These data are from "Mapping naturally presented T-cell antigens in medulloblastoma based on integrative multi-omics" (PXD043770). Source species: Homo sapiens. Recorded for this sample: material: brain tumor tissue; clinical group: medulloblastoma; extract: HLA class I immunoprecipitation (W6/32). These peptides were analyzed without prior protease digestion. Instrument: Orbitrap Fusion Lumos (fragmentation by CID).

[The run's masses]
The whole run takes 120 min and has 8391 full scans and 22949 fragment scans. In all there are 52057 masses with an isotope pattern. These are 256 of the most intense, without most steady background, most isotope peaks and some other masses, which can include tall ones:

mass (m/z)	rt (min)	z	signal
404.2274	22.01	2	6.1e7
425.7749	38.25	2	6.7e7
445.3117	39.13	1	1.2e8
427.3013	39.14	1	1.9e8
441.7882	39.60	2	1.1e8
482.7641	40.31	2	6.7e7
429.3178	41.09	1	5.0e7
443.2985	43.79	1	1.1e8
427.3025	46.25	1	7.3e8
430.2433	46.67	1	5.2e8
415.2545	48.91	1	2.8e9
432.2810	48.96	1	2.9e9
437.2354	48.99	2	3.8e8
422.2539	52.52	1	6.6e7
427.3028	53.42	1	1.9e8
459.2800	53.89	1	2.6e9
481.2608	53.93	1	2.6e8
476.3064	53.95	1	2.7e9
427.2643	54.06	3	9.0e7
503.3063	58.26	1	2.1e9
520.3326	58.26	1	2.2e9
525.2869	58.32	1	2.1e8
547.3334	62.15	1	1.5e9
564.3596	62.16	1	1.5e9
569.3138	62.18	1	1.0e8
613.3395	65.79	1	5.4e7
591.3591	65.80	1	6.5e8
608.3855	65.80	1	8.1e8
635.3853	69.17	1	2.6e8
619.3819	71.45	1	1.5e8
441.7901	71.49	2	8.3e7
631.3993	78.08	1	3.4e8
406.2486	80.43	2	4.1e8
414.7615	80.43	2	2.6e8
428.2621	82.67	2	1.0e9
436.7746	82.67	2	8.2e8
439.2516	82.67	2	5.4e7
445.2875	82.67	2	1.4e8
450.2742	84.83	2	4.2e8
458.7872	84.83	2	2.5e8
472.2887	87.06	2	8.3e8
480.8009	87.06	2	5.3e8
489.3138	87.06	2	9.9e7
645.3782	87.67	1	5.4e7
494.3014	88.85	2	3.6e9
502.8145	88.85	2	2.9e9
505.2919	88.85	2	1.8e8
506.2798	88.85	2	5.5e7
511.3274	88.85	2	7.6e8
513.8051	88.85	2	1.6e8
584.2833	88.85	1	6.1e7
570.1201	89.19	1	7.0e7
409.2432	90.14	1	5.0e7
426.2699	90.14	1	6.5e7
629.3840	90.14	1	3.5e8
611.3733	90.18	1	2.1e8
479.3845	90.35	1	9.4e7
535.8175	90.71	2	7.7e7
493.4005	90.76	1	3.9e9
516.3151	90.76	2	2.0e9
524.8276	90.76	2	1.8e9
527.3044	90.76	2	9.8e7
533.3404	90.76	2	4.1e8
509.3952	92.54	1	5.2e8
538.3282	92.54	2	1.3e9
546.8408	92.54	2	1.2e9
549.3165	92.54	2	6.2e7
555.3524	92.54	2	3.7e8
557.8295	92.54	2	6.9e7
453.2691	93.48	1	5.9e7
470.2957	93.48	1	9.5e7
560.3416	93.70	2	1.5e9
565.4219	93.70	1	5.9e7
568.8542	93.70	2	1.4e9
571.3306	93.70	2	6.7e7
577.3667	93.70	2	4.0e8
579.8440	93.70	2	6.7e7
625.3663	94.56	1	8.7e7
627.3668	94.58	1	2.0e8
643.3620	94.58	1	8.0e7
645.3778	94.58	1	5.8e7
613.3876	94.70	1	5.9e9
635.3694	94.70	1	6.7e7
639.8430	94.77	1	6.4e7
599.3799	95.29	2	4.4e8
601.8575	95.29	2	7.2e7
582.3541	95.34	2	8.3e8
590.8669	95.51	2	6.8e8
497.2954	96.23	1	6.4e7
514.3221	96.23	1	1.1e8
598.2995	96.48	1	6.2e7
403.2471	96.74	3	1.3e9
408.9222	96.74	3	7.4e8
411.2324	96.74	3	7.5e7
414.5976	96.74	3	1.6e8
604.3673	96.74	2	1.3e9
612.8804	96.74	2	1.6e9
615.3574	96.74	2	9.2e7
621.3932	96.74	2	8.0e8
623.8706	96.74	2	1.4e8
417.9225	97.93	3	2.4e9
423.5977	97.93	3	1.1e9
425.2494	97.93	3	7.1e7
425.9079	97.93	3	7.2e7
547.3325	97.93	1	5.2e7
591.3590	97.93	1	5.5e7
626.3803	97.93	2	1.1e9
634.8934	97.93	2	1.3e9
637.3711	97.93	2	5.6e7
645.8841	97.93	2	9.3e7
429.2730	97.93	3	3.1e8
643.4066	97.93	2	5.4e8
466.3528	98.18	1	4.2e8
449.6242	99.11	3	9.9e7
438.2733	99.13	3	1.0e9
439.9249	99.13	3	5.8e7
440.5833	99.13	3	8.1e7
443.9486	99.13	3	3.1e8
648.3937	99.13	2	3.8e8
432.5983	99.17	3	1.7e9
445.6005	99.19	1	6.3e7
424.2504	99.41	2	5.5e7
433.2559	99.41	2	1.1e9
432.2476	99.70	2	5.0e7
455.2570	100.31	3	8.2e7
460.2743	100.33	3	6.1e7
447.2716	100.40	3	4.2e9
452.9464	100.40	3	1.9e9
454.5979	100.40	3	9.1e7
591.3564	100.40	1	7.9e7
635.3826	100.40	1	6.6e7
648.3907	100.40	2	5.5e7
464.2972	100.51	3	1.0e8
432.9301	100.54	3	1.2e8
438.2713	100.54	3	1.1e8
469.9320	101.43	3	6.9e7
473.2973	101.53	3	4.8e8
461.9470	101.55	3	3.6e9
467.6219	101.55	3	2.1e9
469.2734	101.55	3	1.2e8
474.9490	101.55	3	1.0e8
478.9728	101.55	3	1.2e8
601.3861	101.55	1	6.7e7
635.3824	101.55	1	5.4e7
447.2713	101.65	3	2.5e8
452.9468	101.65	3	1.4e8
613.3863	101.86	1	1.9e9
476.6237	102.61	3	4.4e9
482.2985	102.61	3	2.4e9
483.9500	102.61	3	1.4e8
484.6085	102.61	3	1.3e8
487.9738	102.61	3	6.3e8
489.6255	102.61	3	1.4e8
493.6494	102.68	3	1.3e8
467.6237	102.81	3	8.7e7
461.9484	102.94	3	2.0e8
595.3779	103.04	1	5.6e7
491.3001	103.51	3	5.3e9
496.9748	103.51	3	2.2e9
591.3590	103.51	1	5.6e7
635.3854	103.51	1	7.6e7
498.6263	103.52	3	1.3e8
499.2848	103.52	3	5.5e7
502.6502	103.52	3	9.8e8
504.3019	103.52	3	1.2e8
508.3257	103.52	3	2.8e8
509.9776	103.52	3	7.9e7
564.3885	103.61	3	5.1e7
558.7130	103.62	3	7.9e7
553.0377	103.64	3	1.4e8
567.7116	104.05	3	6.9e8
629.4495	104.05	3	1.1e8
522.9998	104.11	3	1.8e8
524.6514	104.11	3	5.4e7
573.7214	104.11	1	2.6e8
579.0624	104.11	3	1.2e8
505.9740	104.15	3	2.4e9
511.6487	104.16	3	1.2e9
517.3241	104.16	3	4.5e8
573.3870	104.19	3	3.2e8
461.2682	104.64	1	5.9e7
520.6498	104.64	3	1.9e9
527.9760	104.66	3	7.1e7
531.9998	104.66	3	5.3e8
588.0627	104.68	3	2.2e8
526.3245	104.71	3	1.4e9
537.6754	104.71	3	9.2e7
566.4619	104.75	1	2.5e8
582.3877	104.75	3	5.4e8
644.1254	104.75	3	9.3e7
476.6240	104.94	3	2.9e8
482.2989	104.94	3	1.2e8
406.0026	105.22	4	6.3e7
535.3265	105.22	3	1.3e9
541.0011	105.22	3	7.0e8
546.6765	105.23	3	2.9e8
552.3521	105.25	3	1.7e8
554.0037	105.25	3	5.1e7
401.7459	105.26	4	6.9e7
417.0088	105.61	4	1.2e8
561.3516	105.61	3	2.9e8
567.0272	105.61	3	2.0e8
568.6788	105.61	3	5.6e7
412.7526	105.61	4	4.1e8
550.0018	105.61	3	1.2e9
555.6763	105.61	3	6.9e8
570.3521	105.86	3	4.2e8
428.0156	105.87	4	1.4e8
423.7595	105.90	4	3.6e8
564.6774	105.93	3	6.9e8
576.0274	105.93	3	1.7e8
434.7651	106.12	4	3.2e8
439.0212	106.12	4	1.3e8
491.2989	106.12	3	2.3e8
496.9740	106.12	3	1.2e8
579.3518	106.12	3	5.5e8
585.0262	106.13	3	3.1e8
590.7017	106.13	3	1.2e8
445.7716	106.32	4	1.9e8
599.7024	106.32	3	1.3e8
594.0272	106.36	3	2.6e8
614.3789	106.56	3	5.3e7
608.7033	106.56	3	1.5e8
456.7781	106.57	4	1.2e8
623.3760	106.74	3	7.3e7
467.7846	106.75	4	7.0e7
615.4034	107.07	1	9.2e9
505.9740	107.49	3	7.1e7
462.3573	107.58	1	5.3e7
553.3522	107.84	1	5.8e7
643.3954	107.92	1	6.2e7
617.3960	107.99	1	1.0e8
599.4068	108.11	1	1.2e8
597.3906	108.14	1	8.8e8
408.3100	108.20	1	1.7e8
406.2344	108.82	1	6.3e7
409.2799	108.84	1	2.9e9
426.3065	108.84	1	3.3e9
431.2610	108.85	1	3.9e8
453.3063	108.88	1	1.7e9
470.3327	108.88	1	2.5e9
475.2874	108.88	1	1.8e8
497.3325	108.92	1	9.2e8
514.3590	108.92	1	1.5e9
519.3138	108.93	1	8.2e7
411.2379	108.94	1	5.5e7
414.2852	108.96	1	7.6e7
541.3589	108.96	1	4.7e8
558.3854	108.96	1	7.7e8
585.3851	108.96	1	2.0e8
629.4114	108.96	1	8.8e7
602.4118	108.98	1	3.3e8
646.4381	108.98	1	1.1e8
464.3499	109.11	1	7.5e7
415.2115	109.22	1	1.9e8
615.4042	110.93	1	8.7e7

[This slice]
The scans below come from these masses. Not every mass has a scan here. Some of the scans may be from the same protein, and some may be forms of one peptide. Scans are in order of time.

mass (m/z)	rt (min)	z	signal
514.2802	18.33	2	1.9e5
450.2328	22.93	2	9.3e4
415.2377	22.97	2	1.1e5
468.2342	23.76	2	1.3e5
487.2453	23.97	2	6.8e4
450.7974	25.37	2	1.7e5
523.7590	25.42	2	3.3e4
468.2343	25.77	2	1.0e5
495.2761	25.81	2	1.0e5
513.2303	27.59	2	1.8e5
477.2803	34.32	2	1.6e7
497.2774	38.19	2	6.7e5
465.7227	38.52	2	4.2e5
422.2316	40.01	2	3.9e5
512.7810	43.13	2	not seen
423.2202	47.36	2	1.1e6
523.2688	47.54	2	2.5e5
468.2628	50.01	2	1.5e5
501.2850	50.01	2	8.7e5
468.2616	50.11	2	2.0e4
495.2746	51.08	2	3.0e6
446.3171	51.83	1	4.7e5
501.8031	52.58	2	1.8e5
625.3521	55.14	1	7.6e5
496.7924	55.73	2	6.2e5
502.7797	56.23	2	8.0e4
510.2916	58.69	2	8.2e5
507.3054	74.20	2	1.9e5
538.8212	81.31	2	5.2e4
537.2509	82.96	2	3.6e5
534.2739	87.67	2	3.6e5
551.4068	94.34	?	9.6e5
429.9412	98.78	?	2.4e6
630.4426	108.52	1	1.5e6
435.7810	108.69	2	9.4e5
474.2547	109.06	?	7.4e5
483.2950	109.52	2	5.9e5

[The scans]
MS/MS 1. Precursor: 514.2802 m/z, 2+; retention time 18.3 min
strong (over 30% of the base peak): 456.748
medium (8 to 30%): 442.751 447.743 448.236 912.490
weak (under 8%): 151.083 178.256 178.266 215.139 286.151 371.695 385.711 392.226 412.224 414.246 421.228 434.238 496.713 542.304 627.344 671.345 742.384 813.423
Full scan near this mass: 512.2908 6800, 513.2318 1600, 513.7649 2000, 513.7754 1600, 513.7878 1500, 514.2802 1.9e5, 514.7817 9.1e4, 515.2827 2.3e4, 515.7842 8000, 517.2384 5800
Assignments: 215.139 (y2); 286.151 (b2); 371.695 (b6²⁺); 414.246 (b3); 447.743 (b8-H2O²⁺); 448.236 (b8-NH3²⁺); 456.748 (b8²⁺); 542.304 (b4); 671.345 (b5); 742.384 (b6); 813.423 (b7); 912.490 (b8)
Ranked matches:
  REKQEAAVP, confident, 99%

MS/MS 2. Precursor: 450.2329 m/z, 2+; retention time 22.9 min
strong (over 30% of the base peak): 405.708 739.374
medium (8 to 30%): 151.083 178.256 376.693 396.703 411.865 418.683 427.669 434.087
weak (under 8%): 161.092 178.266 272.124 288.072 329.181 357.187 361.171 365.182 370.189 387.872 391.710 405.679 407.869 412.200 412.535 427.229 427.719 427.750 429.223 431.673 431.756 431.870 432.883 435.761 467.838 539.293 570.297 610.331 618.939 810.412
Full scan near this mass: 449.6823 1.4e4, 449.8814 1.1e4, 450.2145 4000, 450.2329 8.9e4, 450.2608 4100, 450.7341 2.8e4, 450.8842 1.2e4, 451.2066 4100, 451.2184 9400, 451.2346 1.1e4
Assignments: 161.092 (y2); 272.124 (y3-H2O); 361.171 (y4); 370.189 (b7²⁺); 396.703 (b8-H2O²⁺); 405.708 (b8²⁺); 539.293 (b5); 610.331 (b6); 739.374 (b7); 810.412 (b8)
Ranked matches:
  REGPVAEAA, probable, 95%

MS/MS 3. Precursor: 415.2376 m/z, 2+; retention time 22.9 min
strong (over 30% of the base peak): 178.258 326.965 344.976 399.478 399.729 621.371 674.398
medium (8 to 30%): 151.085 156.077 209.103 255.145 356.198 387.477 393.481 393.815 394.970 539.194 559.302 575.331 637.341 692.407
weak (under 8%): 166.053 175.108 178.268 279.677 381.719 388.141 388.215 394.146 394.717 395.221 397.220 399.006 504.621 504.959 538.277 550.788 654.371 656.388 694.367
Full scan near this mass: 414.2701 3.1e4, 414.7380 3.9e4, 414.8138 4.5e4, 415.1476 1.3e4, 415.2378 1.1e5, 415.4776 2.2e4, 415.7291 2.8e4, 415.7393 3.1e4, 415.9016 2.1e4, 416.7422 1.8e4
Assignments: 156.077 (y1); 209.103 (b2); 255.145 (y2); 575.331 (b6); 621.371 (y6); 656.388 (b7-H2O); 674.398 (b7); 692.407 (y7)
Ranked matches:
  HAGPIVVH, confident, 98%

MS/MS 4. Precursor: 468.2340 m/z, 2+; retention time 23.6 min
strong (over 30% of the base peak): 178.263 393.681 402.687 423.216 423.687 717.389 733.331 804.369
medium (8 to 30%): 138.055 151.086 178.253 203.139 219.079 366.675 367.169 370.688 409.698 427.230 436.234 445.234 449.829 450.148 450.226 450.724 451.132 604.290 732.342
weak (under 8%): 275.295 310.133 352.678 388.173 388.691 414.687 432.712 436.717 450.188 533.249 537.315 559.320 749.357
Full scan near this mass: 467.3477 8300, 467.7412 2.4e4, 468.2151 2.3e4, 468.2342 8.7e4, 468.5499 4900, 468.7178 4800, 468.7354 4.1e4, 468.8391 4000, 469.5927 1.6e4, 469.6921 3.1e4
Assignments: 203.139 (y2); 219.079 (b2); 367.169 (b7²⁺); 393.681 (b8-H2O²⁺); 402.687 (b8²⁺); 432.712 (y8²⁺); 436.234 (parent-CH4SO²⁺); 533.249 (b5); 559.320 (y5); 604.290 (b6); 717.389 (y7); 733.331 (b7); 804.369 (b8)
Ranked matches:
  AM(+15.99)SARAEAI, confident, 99%

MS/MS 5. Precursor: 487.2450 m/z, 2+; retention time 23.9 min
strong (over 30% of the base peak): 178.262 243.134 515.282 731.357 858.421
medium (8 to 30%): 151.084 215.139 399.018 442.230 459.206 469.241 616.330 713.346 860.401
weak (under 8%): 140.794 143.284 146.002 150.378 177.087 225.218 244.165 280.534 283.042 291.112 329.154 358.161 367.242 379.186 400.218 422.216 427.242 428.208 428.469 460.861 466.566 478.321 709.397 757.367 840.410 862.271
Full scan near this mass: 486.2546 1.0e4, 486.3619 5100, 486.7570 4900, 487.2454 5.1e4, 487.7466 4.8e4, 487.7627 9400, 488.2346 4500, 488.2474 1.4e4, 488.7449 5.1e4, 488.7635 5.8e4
Assignments: 215.139 (a2); 243.134 (b2); 244.165 (y2); 358.161 (b3); 400.218 (y4-H2O); 459.206 (b4); 515.282 (y5); 616.330 (y6); 713.346 (y7-H2O); 731.357 (y7); 840.410 (b8-H2O); 858.421 (b8); 860.401 (y8)
Ranked matches:
  IEDTPSSKP, confident, 99%

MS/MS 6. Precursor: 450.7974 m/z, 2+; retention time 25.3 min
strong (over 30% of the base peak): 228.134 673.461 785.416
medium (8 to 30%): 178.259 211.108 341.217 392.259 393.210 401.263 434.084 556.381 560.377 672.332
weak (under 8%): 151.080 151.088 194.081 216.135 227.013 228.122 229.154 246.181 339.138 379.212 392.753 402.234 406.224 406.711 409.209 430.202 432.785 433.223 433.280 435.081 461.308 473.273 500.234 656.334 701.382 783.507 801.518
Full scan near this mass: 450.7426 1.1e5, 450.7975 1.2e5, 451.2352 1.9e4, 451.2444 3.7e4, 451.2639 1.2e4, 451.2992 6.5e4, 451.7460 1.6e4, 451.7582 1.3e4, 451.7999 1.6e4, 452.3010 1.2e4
Assignments: 211.108 (b2-NH3); 216.135 (internal SK); 228.134 (b2); 229.154 (y2-NH3); 246.181 (y2); 341.217 (b3); 392.259 (b7²⁺); 392.753 (y7-NH3²⁺); 401.263 (y7²⁺); 461.308 (y4); 560.377 (y5); 673.461 (y6); 783.507 (b7); 801.518 (y7)
Ranked matches:
  VQIVSKKV, confident, 99%

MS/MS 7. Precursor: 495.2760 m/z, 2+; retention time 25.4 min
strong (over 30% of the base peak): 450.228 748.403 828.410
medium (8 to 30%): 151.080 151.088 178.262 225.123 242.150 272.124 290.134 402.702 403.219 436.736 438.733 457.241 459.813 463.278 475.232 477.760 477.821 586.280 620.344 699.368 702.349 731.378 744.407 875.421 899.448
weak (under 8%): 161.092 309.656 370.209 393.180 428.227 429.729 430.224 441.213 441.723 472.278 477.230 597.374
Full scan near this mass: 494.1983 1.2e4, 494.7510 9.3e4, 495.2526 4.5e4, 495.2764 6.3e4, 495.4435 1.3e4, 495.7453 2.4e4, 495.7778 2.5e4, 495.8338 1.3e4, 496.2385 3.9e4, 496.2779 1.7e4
Assignments: 225.123 (b2-NH3); 242.150 (b2); 370.209 (b3); 393.180 (y3); 428.227 (b7-NH3²⁺); 430.224 (y7-NH3²⁺); 436.736 (b7²⁺); 438.733 (y7²⁺); 463.278 (parent-CH4SO²⁺); 597.374 (b5); 620.344 (y5); 731.378 (y6-NH3); 744.407 (b6); 748.403 (y6)
Ranked matches:
  IQQKVM(+15.99)QV, confident, 99%
Probable co-eluting peptide: KEQAELEAA [z=2] - 161.092 (y2); 290.134 (y3); 403.219 (y4); 457.241 (b4); 586.280 (b5); 699.368 (b6); 828.410 (b7); 899.448 (b8)

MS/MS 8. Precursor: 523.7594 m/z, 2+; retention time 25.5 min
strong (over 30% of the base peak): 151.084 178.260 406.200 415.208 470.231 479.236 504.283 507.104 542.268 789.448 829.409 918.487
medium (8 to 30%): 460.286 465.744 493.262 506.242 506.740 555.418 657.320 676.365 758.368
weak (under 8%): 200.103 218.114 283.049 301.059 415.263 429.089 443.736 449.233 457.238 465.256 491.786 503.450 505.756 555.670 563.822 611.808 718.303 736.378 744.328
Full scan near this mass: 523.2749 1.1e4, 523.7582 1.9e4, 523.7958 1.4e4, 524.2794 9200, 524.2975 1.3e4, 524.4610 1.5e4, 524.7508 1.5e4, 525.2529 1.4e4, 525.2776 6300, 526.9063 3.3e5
Assignments: 200.103 (y2-H2O); 218.114 (y2); 406.200 (b7-H2O²⁺); 415.208 (b7²⁺); 470.231 (b8-H2O²⁺); 479.236 (b8²⁺); 657.320 (b5); 758.368 (b6); 829.409 (b7)
Ranked matches:
  REEIETAQA, likely, 75%
  something unlisted, unlikely, 25%

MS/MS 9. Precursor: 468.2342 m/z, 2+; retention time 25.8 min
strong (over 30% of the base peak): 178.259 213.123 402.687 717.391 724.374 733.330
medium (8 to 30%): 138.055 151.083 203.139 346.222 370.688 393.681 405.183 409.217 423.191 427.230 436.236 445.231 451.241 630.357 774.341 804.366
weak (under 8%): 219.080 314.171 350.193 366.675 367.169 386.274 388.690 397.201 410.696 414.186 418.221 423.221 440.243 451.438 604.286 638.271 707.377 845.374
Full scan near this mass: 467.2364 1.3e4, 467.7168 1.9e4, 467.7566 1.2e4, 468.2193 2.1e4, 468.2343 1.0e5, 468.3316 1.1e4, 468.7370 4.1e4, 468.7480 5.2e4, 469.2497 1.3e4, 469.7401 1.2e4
The same precursor as scan 4, but 2 min later. The peaks in common include scan 4's b2, b6, b7, b7²⁺, b8, b8²⁺, y2 and y7.
Assignments: 203.139 (y2); 219.080 (b2); 314.171 (y3-H2O); 350.193 (y7-H2O²⁺); 367.169 (b7²⁺); 393.681 (b8-H2O²⁺); 402.687 (b8²⁺); 436.236 (parent-CH4SO²⁺); 604.286 (b6); 630.357 (y6); 717.391 (y7); 733.330 (b7); 804.366 (b8)
Ranked matches:
  AM(+15.99)SARAEAI, confident, 99%

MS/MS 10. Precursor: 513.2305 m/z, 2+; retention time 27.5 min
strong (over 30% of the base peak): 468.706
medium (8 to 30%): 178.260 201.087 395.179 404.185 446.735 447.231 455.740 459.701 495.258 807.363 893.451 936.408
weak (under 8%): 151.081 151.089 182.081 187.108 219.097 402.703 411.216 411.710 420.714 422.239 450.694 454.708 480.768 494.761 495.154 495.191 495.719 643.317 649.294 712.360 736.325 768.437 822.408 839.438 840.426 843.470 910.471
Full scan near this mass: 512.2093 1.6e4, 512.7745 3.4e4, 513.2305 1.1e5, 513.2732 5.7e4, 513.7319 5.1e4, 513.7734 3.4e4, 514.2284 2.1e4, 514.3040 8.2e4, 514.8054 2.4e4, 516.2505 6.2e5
Assignments: 201.087 (y2-H2O); 219.097 (y2); 395.179 (b7-H2O²⁺); 404.185 (b7²⁺); 459.701 (b8-H2O²⁺); 468.706 (b8²⁺); 649.294 (b5); 736.325 (b6); 807.363 (b7); 936.408 (b8)
Ranked matches:
  REFTDSAEA, confident, 98%

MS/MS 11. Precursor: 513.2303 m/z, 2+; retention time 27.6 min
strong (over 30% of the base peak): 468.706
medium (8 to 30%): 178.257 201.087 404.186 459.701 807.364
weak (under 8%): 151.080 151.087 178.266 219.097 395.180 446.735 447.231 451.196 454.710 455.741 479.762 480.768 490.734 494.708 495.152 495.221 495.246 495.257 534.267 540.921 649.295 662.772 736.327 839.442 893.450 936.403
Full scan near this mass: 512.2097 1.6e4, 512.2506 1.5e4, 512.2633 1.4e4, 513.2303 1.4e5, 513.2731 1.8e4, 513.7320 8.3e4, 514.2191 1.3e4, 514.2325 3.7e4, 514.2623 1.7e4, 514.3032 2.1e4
Same precursor as scan 10 and at about the same time. The peaks in common include scan 10's b5, b6, b7, b7²⁺, b8, b8²⁺ and y2.
Assignments: 201.087 (y2-H2O); 219.097 (y2); 395.180 (b7-H2O²⁺); 404.186 (b7²⁺); 459.701 (b8-H2O²⁺); 468.706 (b8²⁺); 534.267 (b4); 649.295 (b5); 736.327 (b6); 807.364 (b7); 936.403 (b8)
Ranked matches:
  REFTDSAEA, confident, 99%

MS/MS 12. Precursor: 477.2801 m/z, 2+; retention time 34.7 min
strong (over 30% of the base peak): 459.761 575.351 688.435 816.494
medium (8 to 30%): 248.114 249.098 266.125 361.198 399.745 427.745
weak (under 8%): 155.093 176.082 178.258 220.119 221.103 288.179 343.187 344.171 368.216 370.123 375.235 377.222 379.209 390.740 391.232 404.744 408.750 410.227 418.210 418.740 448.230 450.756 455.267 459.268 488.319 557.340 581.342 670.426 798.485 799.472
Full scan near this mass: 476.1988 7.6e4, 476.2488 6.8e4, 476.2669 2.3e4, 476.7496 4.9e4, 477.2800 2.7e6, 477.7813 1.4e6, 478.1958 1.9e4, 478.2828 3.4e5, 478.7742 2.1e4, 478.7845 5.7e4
Assignments: 248.114 (b2-H2O); 249.098 (b2-NH3); 266.125 (b2); 288.179 (y5²⁺); 361.198 (b3-H2O); 368.216 (b6²⁺); 375.235 (y3); 379.209 (b3); 399.745 (y7-H2O²⁺); 408.750 (y7²⁺); 410.227 (b7-NH3²⁺); 418.740 (b7²⁺); 448.230 (b4-H2O); 488.319 (y4); 557.340 (y5-H2O); 575.351 (y5); 670.426 (y6-H2O); 688.435 (y6); 798.485 (y7-H2O); 799.472 (y7-NH3); 816.494 (y7)
Ranked matches:
  HQLSLRTV, confident, 99%

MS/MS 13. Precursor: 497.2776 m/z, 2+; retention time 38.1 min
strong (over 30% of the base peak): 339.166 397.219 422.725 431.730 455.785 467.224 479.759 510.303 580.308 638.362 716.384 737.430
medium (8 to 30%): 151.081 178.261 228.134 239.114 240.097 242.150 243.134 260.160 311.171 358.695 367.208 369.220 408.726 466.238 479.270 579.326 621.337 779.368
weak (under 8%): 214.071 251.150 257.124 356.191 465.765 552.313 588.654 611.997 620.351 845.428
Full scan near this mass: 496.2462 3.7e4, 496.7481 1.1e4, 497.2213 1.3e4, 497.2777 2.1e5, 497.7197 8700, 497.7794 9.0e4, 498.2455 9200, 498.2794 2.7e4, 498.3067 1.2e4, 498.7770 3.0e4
Assignments: 228.134 (internal QV); 239.114 (b2-H2O); 240.097 (b2-NH3); 242.150 (y2-H2O); 243.134 (y2-NH3); 251.150 (internal IH); 257.124 (b2); 260.160 (y2); 311.171 (y5-NH3²⁺); 339.166 (b3-NH3); 356.191 (b3); 358.695 (b6-H2O²⁺); 369.220 (y6²⁺); 397.219 (y3); 422.725 (b7-H2O²⁺); 431.730 (b7²⁺); 466.238 (b4-H2O); 467.224 (b4-NH3); 510.303 (y4); 579.326 (b5-H2O); 580.308 (b5-NH3); 621.337 (y5-NH3); 638.362 (y5); 716.384 (b6-H2O); 737.430 (y6); 845.428 (b7-NH3)
Ranked matches:
  QQVQIHQI, confident, 99%

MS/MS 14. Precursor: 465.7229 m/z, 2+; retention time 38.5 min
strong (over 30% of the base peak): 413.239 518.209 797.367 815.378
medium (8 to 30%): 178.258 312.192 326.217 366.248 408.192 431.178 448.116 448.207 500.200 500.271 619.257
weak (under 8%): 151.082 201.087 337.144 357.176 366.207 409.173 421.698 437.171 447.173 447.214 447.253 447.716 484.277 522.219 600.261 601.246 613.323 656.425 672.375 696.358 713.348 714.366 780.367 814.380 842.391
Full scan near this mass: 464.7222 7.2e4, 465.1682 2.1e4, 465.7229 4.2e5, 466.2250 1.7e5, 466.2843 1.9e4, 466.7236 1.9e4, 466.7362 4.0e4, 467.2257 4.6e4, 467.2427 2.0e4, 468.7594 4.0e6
Assignments: 201.087 (internal EA); 312.192 (y3); 413.239 (y4); 431.178 (internal ETEA); 447.173 (b4); 484.277 (y5); 500.200 (b5-H2O); 518.209 (b5); 601.246 (b6-H2O); 613.323 (y6); 619.257 (b6); 696.358 (y7-H2O); 714.366 (y7); 797.367 (b8-H2O); 815.378 (b8)
Ranked matches:
  SETEATPVP, confident, 99%

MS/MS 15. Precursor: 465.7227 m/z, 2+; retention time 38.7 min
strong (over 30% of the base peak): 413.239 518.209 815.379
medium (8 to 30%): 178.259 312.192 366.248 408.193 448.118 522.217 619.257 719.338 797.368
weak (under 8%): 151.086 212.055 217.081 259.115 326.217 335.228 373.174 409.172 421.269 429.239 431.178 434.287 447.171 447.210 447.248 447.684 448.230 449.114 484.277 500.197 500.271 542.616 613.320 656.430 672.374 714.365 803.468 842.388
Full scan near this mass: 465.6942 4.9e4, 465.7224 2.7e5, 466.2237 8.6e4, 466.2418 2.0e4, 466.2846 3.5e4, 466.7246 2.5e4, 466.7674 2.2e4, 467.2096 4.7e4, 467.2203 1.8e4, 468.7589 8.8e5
The same precursor as scan 14 and at about the same time. The peaks in common include that scan's b5, b6, b8, y3, y4, y5, y6 and y7.
Assignments: 217.081 (b2); 312.192 (y3); 413.239 (y4); 431.178 (internal ETEA); 447.171 (b4); 484.277 (y5); 500.197 (b5-H2O); 518.209 (b5); 613.320 (y6); 619.257 (b6); 714.365 (y7); 797.368 (b8-H2O); 815.379 (b8)
Ranked matches:
  SETEATPVP, confident, 99%

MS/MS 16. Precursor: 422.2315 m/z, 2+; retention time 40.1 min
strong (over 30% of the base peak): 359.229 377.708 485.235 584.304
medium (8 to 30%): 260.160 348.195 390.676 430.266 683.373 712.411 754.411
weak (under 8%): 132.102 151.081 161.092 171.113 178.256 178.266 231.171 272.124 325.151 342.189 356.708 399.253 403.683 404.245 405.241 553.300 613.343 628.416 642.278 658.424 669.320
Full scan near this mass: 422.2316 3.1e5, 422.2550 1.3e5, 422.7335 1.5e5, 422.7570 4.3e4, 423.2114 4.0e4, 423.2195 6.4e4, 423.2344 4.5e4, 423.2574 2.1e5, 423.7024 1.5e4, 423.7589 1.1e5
Assignments: 161.092 (y2); 171.113 (internal AV); 260.160 (y3); 272.124 (b3); 325.151 (b4-H2O); 359.229 (y4); 430.266 (y5); 485.235 (b6); 584.304 (b7); 683.373 (b8); 754.411 (b9)
Ranked matches:
  AEAAAAVVAA, confident, 99%

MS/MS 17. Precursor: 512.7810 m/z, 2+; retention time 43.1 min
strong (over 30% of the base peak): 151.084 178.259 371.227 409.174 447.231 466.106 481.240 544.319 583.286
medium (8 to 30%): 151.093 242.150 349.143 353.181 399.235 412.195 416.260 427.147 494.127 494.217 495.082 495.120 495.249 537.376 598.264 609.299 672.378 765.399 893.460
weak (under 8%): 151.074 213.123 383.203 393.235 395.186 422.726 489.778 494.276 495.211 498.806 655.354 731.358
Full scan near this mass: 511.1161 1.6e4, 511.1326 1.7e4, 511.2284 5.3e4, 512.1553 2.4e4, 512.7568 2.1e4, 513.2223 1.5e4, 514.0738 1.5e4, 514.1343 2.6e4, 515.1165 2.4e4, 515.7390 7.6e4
Assignments: 242.150 (y2-H2O); 353.181 (b3); 383.203 (b6²⁺); 393.235 (y6²⁺); 399.235 (y3-NH3); 416.260 (y3); 447.231 (b7²⁺); 481.240 (b4); 544.319 (y4); 609.299 (b5); 655.354 (y5-NH3); 672.378 (y5); 765.399 (b6); 893.460 (b7)
Ranked matches:
  (-17.03)-QQLQQRQI, confident, 99%

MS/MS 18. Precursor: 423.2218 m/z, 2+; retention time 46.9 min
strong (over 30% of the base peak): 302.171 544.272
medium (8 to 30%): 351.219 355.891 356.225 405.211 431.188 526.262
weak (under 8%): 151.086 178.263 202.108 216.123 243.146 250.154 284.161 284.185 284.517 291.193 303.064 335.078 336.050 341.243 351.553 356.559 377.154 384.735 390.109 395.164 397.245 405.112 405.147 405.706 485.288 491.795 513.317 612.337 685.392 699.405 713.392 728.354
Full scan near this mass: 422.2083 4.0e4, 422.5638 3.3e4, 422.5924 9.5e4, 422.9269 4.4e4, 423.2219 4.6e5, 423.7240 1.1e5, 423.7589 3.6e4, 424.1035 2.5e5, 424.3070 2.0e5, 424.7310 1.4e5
Assignments: 284.161 (y3-H2O); 302.171 (y3); 397.245 (y4-H2O); 431.188 (b4); 526.262 (b5-H2O); 544.272 (b5); 612.337 (y6-H2O); 728.354 (b7)
Ranked matches:
  SQNTLPSV, probable, 90%

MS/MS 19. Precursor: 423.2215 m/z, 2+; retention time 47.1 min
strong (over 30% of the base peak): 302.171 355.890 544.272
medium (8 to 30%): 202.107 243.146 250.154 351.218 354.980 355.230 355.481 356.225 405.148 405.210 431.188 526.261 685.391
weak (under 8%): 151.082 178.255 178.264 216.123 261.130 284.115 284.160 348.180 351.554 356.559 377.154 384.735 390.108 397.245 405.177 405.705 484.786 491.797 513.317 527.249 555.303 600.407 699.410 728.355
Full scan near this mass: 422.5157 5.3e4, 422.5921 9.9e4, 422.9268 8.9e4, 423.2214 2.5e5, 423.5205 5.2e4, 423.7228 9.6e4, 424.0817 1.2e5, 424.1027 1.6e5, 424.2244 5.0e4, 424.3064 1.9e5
The same precursor as scan 18 and at about the same time. Shared peaks include scan 18's b4, b5, b7 and y3.
Assignments: 284.160 (y3-H2O); 302.171 (y3); 397.245 (y4-H2O); 431.188 (b4); 526.261 (b5-H2O); 527.249 (b5-NH3); 544.272 (b5); 728.355 (b7)
Ranked matches:
  SQNTLPSV, probable, 90%

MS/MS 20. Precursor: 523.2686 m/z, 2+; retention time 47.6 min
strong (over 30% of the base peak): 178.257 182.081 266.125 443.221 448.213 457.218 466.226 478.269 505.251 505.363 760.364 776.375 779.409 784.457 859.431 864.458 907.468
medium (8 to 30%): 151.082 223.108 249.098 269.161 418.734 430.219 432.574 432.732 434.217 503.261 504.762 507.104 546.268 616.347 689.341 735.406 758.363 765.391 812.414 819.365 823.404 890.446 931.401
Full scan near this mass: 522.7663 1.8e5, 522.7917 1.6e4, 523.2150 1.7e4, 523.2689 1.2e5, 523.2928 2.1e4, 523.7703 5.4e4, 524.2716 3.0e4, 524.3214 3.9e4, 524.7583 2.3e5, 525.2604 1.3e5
Assignments: 182.081 (y1); 430.219 (y7²⁺); 432.732 (b8²⁺); 546.268 (y4); 760.364 (y6); 765.391 (b7); 859.431 (y7); 864.458 (b8)
Ranked matches:
  VSVDVHQVY, confident, 99%
Probable co-eluting peptide: HQYIFSHI [z=2] - 266.125 (b2); 269.161 (y2); 503.261 (y4); 616.347 (y5); 689.341 (b5); 776.375 (b6); 779.409 (y6); 907.468 (y7)

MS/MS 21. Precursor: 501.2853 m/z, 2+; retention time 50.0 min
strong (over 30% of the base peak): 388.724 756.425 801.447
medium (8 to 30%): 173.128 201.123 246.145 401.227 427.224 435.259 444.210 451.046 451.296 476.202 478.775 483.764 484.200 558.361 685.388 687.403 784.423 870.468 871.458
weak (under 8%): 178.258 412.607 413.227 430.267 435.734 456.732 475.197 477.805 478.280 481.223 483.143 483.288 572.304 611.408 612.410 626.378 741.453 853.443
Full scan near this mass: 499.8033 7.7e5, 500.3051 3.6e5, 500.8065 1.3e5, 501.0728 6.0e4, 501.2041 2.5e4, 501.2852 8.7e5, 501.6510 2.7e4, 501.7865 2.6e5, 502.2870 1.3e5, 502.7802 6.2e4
Assignments: 173.128 (a2); 201.123 (b2); 246.145 (y2); 401.227 (y7²⁺); 427.224 (b8-NH3²⁺); 430.267 (y4); 435.734 (b8²⁺); 444.210 (b4); 558.361 (y5); 572.304 (b5); 685.388 (b6); 687.403 (y6); 756.425 (b7); 784.423 (y7-NH3); 801.447 (y7); 853.443 (b8-NH3); 870.468 (b8)
Ranked matches:
  SLNEKLANL, confident, 99%

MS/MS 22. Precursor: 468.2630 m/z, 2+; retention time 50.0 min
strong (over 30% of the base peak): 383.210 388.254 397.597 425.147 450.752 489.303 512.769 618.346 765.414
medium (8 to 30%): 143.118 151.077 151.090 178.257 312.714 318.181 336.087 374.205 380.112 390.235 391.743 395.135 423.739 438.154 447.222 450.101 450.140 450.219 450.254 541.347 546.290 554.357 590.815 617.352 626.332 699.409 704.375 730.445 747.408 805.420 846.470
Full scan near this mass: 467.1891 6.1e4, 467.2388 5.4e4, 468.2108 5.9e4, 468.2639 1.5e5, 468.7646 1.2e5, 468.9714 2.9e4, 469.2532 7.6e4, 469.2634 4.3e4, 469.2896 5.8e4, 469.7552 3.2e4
Assignments: 143.118 (a2); 318.181 (b3); 374.205 (y7-H2O²⁺); 383.210 (y7²⁺); 390.235 (y4); 423.739 (b8²⁺); 447.222 (b4); 489.303 (y5); 546.290 (b5); 618.346 (y6); 747.408 (y7-H2O); 765.414 (y7); 846.470 (b8)
Ranked matches:
  GIFEVKATA, confident, 99%

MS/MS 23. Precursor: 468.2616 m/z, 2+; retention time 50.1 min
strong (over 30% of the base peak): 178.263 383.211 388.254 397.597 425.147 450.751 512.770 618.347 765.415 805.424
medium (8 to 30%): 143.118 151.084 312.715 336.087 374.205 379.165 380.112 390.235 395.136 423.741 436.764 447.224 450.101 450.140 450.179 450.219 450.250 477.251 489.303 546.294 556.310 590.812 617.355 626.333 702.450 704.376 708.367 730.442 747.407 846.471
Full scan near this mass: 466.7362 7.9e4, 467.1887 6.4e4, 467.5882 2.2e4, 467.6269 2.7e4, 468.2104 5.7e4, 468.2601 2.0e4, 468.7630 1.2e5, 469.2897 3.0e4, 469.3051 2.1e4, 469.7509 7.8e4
Same precursor as scan 22 and at about the same time. The peaks in common include that scan's b5, b8, b8²⁺, y4, y5, y6, y7 and y7²⁺.
Assignments: 143.118 (a2); 374.205 (y7-H2O²⁺); 383.211 (y7²⁺); 390.235 (y4); 423.741 (b8²⁺); 447.224 (b4); 489.303 (y5); 546.294 (b5); 618.347 (y6); 747.407 (y7-H2O); 765.415 (y7); 846.471 (b8)
Ranked matches:
  GIFEVKATA, confident, 99%

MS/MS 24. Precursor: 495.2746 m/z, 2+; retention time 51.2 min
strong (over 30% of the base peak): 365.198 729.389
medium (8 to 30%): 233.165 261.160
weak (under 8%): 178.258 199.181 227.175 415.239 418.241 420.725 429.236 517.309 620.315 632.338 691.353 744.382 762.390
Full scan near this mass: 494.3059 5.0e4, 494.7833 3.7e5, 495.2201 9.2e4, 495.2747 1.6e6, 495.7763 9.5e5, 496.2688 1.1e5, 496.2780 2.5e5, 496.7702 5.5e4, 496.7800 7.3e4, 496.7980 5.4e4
Assignments: 233.165 (a2); 261.160 (b2); 365.198 (y7²⁺); 517.309 (y5); 632.338 (y6); 729.389 (y7)
Ranked matches:
  FIPDGRVSV, probable, 90%

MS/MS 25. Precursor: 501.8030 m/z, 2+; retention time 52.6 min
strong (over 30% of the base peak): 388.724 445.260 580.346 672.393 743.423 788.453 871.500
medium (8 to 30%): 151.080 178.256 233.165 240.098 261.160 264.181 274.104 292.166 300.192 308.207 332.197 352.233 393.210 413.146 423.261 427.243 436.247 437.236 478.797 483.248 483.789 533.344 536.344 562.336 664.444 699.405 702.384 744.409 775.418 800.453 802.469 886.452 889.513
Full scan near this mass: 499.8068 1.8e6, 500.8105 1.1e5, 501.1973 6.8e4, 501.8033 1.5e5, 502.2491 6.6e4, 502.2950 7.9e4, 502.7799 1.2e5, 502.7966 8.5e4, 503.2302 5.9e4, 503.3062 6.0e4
Assignments: 240.098 (b2); 423.261 (y3); 427.243 (b7-H2O²⁺); 436.247 (b7²⁺); 533.344 (internal KLYK); 536.344 (y4); 562.336 (b5-H2O); 580.346 (b5); 664.444 (y5); 743.423 (b6); 871.500 (b7)
Ranked matches:
  (-17.03)-QQVKLYKL, confident, 99%

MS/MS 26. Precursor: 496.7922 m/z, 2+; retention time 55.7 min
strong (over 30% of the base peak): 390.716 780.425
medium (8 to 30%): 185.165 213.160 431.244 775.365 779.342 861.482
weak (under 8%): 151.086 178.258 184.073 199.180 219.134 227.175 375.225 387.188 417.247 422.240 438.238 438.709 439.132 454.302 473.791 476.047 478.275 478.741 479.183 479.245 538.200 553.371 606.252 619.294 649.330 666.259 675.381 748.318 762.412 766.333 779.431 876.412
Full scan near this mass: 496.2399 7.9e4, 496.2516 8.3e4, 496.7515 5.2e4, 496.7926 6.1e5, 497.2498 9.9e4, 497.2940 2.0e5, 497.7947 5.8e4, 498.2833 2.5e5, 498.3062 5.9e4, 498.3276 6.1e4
Assignments: 185.165 (a2); 213.160 (b2); 390.716 (y7²⁺); 422.240 (b8-H2O²⁺); 431.244 (b8²⁺); 649.330 (internal PEHVSV); 675.381 (b6); 762.412 (b7); 780.425 (y7); 861.482 (b8)
Ranked matches:
  VLPEHVSVL, probable, 85%
  something unlisted, unlikely, 15%

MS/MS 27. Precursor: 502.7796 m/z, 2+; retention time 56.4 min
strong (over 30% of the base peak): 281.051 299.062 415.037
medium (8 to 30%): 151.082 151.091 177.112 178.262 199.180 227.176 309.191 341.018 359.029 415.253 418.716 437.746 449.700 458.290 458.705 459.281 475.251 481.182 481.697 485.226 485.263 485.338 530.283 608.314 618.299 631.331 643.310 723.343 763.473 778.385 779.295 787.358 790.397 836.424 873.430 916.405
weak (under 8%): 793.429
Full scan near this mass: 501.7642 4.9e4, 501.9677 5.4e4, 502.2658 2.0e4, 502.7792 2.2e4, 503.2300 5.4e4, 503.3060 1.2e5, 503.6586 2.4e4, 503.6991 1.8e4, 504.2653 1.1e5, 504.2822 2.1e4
Assignments: none made
Ranked matches: unknown
Seems to contain ions of: TLSEVTNQL [z=2] - 475.251 (y4); 530.283 (b5); 631.331 (b6); 790.397 (y7); 873.430 (b8)

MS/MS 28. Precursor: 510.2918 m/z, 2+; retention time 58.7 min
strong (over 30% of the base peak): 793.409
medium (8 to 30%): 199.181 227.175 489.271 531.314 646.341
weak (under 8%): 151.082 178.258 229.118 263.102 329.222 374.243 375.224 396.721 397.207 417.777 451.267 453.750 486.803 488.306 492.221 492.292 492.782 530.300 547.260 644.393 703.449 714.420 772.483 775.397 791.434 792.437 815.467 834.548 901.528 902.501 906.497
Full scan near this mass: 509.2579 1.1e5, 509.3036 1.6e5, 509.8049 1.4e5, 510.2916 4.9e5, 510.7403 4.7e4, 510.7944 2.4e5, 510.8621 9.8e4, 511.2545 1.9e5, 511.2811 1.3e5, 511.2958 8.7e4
Assignments: 199.181 (a2); 227.175 (b2); 263.102 (internal FD); 374.243 (b3); 397.207 (y7²⁺); 453.750 (y8²⁺); 489.271 (b4); 531.314 (y5); 646.341 (y6); 714.420 (b6); 775.397 (y7-H2O); 793.409 (y7); 815.467 (b7); 902.501 (b8); 906.497 (y8)
Ranked matches:
  ILFDPKTSV, confident, 99%

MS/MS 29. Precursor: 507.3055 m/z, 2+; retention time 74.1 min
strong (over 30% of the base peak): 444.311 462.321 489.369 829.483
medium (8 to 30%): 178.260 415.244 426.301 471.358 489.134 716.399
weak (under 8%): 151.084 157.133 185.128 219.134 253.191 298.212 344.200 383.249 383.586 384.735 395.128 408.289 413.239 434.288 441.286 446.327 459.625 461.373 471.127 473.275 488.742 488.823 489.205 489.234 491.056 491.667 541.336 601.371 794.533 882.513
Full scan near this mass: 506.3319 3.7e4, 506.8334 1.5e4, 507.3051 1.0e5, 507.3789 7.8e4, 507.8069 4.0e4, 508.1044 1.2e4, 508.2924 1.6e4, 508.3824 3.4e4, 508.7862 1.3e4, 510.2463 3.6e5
Assignments: 157.133 (a2); 185.128 (b2); 298.212 (b3); 413.239 (b4); 415.244 (y7²⁺); 473.275 (y4); 541.336 (b5); 601.371 (y5); 716.399 (y6); 829.483 (y7); 882.513 (b8)
Ranked matches:
  ALLDKPPFL, confident, 99%

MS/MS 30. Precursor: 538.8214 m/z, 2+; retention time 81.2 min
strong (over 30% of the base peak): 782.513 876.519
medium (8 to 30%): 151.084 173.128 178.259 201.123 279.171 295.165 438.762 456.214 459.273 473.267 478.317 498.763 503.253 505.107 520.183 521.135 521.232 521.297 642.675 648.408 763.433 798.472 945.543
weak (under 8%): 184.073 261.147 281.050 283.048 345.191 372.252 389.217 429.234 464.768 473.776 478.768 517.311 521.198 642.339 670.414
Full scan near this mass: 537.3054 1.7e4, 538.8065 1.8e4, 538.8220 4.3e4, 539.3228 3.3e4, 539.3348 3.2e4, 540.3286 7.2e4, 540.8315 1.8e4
Assignments: 173.128 (a2); 201.123 (b2); 279.171 (y2); 389.217 (y3-H2O); 429.234 (b4); 438.762 (y7²⁺); 517.311 (y4-H2O); 648.408 (y5); 670.414 (b6); 763.433 (y6); 798.472 (b7); 876.519 (y7); 945.543 (b8)
Ranked matches:
  TVLDLKQFL, confident, 99%

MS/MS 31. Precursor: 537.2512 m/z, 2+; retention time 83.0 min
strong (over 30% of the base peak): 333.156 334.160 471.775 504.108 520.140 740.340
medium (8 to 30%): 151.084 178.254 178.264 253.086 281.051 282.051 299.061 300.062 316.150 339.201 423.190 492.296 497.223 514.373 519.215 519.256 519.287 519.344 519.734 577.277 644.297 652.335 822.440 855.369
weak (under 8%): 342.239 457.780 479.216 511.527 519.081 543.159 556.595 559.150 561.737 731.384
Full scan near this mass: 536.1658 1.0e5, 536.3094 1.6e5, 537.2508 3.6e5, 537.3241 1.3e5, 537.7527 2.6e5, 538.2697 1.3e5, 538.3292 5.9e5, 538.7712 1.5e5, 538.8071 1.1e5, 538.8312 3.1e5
Assignments: 316.150 (y3-H2O); 333.156 (b3); 334.160 (y3); 479.216 (y4-H2O); 497.223 (y4); 577.277 (b5); 644.297 (y5); 740.340 (b6); 855.369 (b7)
Ranked matches:
  GQFPFYDSI, confident, 99%

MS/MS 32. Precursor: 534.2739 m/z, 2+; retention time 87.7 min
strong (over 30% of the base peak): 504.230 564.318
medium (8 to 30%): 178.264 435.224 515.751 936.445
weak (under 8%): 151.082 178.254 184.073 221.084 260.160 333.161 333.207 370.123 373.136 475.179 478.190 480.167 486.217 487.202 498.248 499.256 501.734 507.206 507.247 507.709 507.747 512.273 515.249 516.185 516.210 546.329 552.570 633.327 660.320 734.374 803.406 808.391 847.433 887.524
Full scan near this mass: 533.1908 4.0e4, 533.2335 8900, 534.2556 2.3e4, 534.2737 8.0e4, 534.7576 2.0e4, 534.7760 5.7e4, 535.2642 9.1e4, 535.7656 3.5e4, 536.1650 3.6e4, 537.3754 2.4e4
Assignments: 260.160 (y2); 373.136 (internal DEQ); 486.217 (y4-H2O); 487.202 (y4-NH3); 504.230 (y4); 564.318 (b5); 660.320 (y6); 808.391 (b7); 936.445 (b8)
Ranked matches:
  FLFGVDEQL, probable, 95%

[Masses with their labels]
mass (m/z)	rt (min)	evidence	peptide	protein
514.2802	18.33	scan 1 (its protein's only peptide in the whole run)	REKQEAAVP	RASA3 (rests on one peptide)
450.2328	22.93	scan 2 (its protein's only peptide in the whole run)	REGPVAEAA	EID2B (rests on one peptide)
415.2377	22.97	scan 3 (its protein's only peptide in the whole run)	HAGPIVVH	PTPRE (rests on one peptide)
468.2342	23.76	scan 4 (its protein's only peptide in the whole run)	AM(+15.99)SARAEAI	RPL29 (rests on one peptide)
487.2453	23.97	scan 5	IEDTPSSKP	MAP4
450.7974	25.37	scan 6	VQIVSKKV	MAP4
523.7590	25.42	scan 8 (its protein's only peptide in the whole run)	REEIETAQA (uncertain)	KIFBP, if the peptide is right (rests on one peptide)
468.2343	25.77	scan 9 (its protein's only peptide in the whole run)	AM(+15.99)SARAEAI	RPL29 (rests on one peptide)
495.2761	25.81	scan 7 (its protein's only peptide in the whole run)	IQQKVM(+15.99)QV	SESTD1 (rests on one peptide)
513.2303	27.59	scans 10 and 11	REFTDSAEA	NPL
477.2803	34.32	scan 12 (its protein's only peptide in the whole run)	HQLSLRTV	NPM1 (rests on one peptide)
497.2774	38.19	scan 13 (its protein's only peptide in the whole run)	QQVQIHQI	BANP (rests on one peptide)
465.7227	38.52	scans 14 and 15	SETEATPVP	MAP4
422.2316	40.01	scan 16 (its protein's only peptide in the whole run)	AEAAAAVVAA	PRPF40A (rests on one peptide)
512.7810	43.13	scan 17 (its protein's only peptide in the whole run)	(-17.03)-QQLQQRQI	TOMM22 (rests on one peptide)
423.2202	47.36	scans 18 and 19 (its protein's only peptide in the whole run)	SQNTLPSV	JUN (rests on one peptide)
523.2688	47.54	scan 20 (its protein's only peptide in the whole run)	VSVDVHQVY	PRELID2 (rests on one peptide)
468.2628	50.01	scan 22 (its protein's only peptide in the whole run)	GIFEVKATA	HSPA1A (or a close relative) (rests on one peptide)
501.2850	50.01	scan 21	SLNEKLANL	UACA
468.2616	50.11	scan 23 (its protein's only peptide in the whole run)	GIFEVKATA	HSPA1A (or a close relative) (rests on one peptide)
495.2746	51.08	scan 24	FIPDGRVSV	TXNIP
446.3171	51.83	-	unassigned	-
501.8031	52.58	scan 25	(-17.03)-QQVKLYKL	GOLGA5
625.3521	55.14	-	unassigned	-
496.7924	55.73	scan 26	VLPEHVSVL	EPM2AIP1
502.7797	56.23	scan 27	unassigned	-
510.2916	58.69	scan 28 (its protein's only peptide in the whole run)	ILFDPKTSV	CLIP4 (rests on one peptide)
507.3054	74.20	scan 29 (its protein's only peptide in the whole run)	ALLDKPPFL	PRKCA (rests on one peptide)
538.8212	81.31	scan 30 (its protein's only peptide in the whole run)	TVLDLKQFL	UBLCP1 (rests on one peptide)
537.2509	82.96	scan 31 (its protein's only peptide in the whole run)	GQFPFYDSI	STK40 (rests on one peptide)
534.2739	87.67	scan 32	FLFGVDEQL	NPL
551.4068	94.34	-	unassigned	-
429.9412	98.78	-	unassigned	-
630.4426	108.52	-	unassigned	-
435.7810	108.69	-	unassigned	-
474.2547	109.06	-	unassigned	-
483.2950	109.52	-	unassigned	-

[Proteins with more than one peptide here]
- Scans 5, 6, 14 and 15: 3 peptides of Microtubule-associated protein 4 (MAP4, P27816). These scans cover residues 73-81, 580-588 and 992-999 of its 1152 residues.
- Scans 10, 11 and 32: 2 peptides of N-acetylneuraminate lyase (NPL, Q9BXD5). These scans cover residues 196-204 and 290-298 of its 320 residues.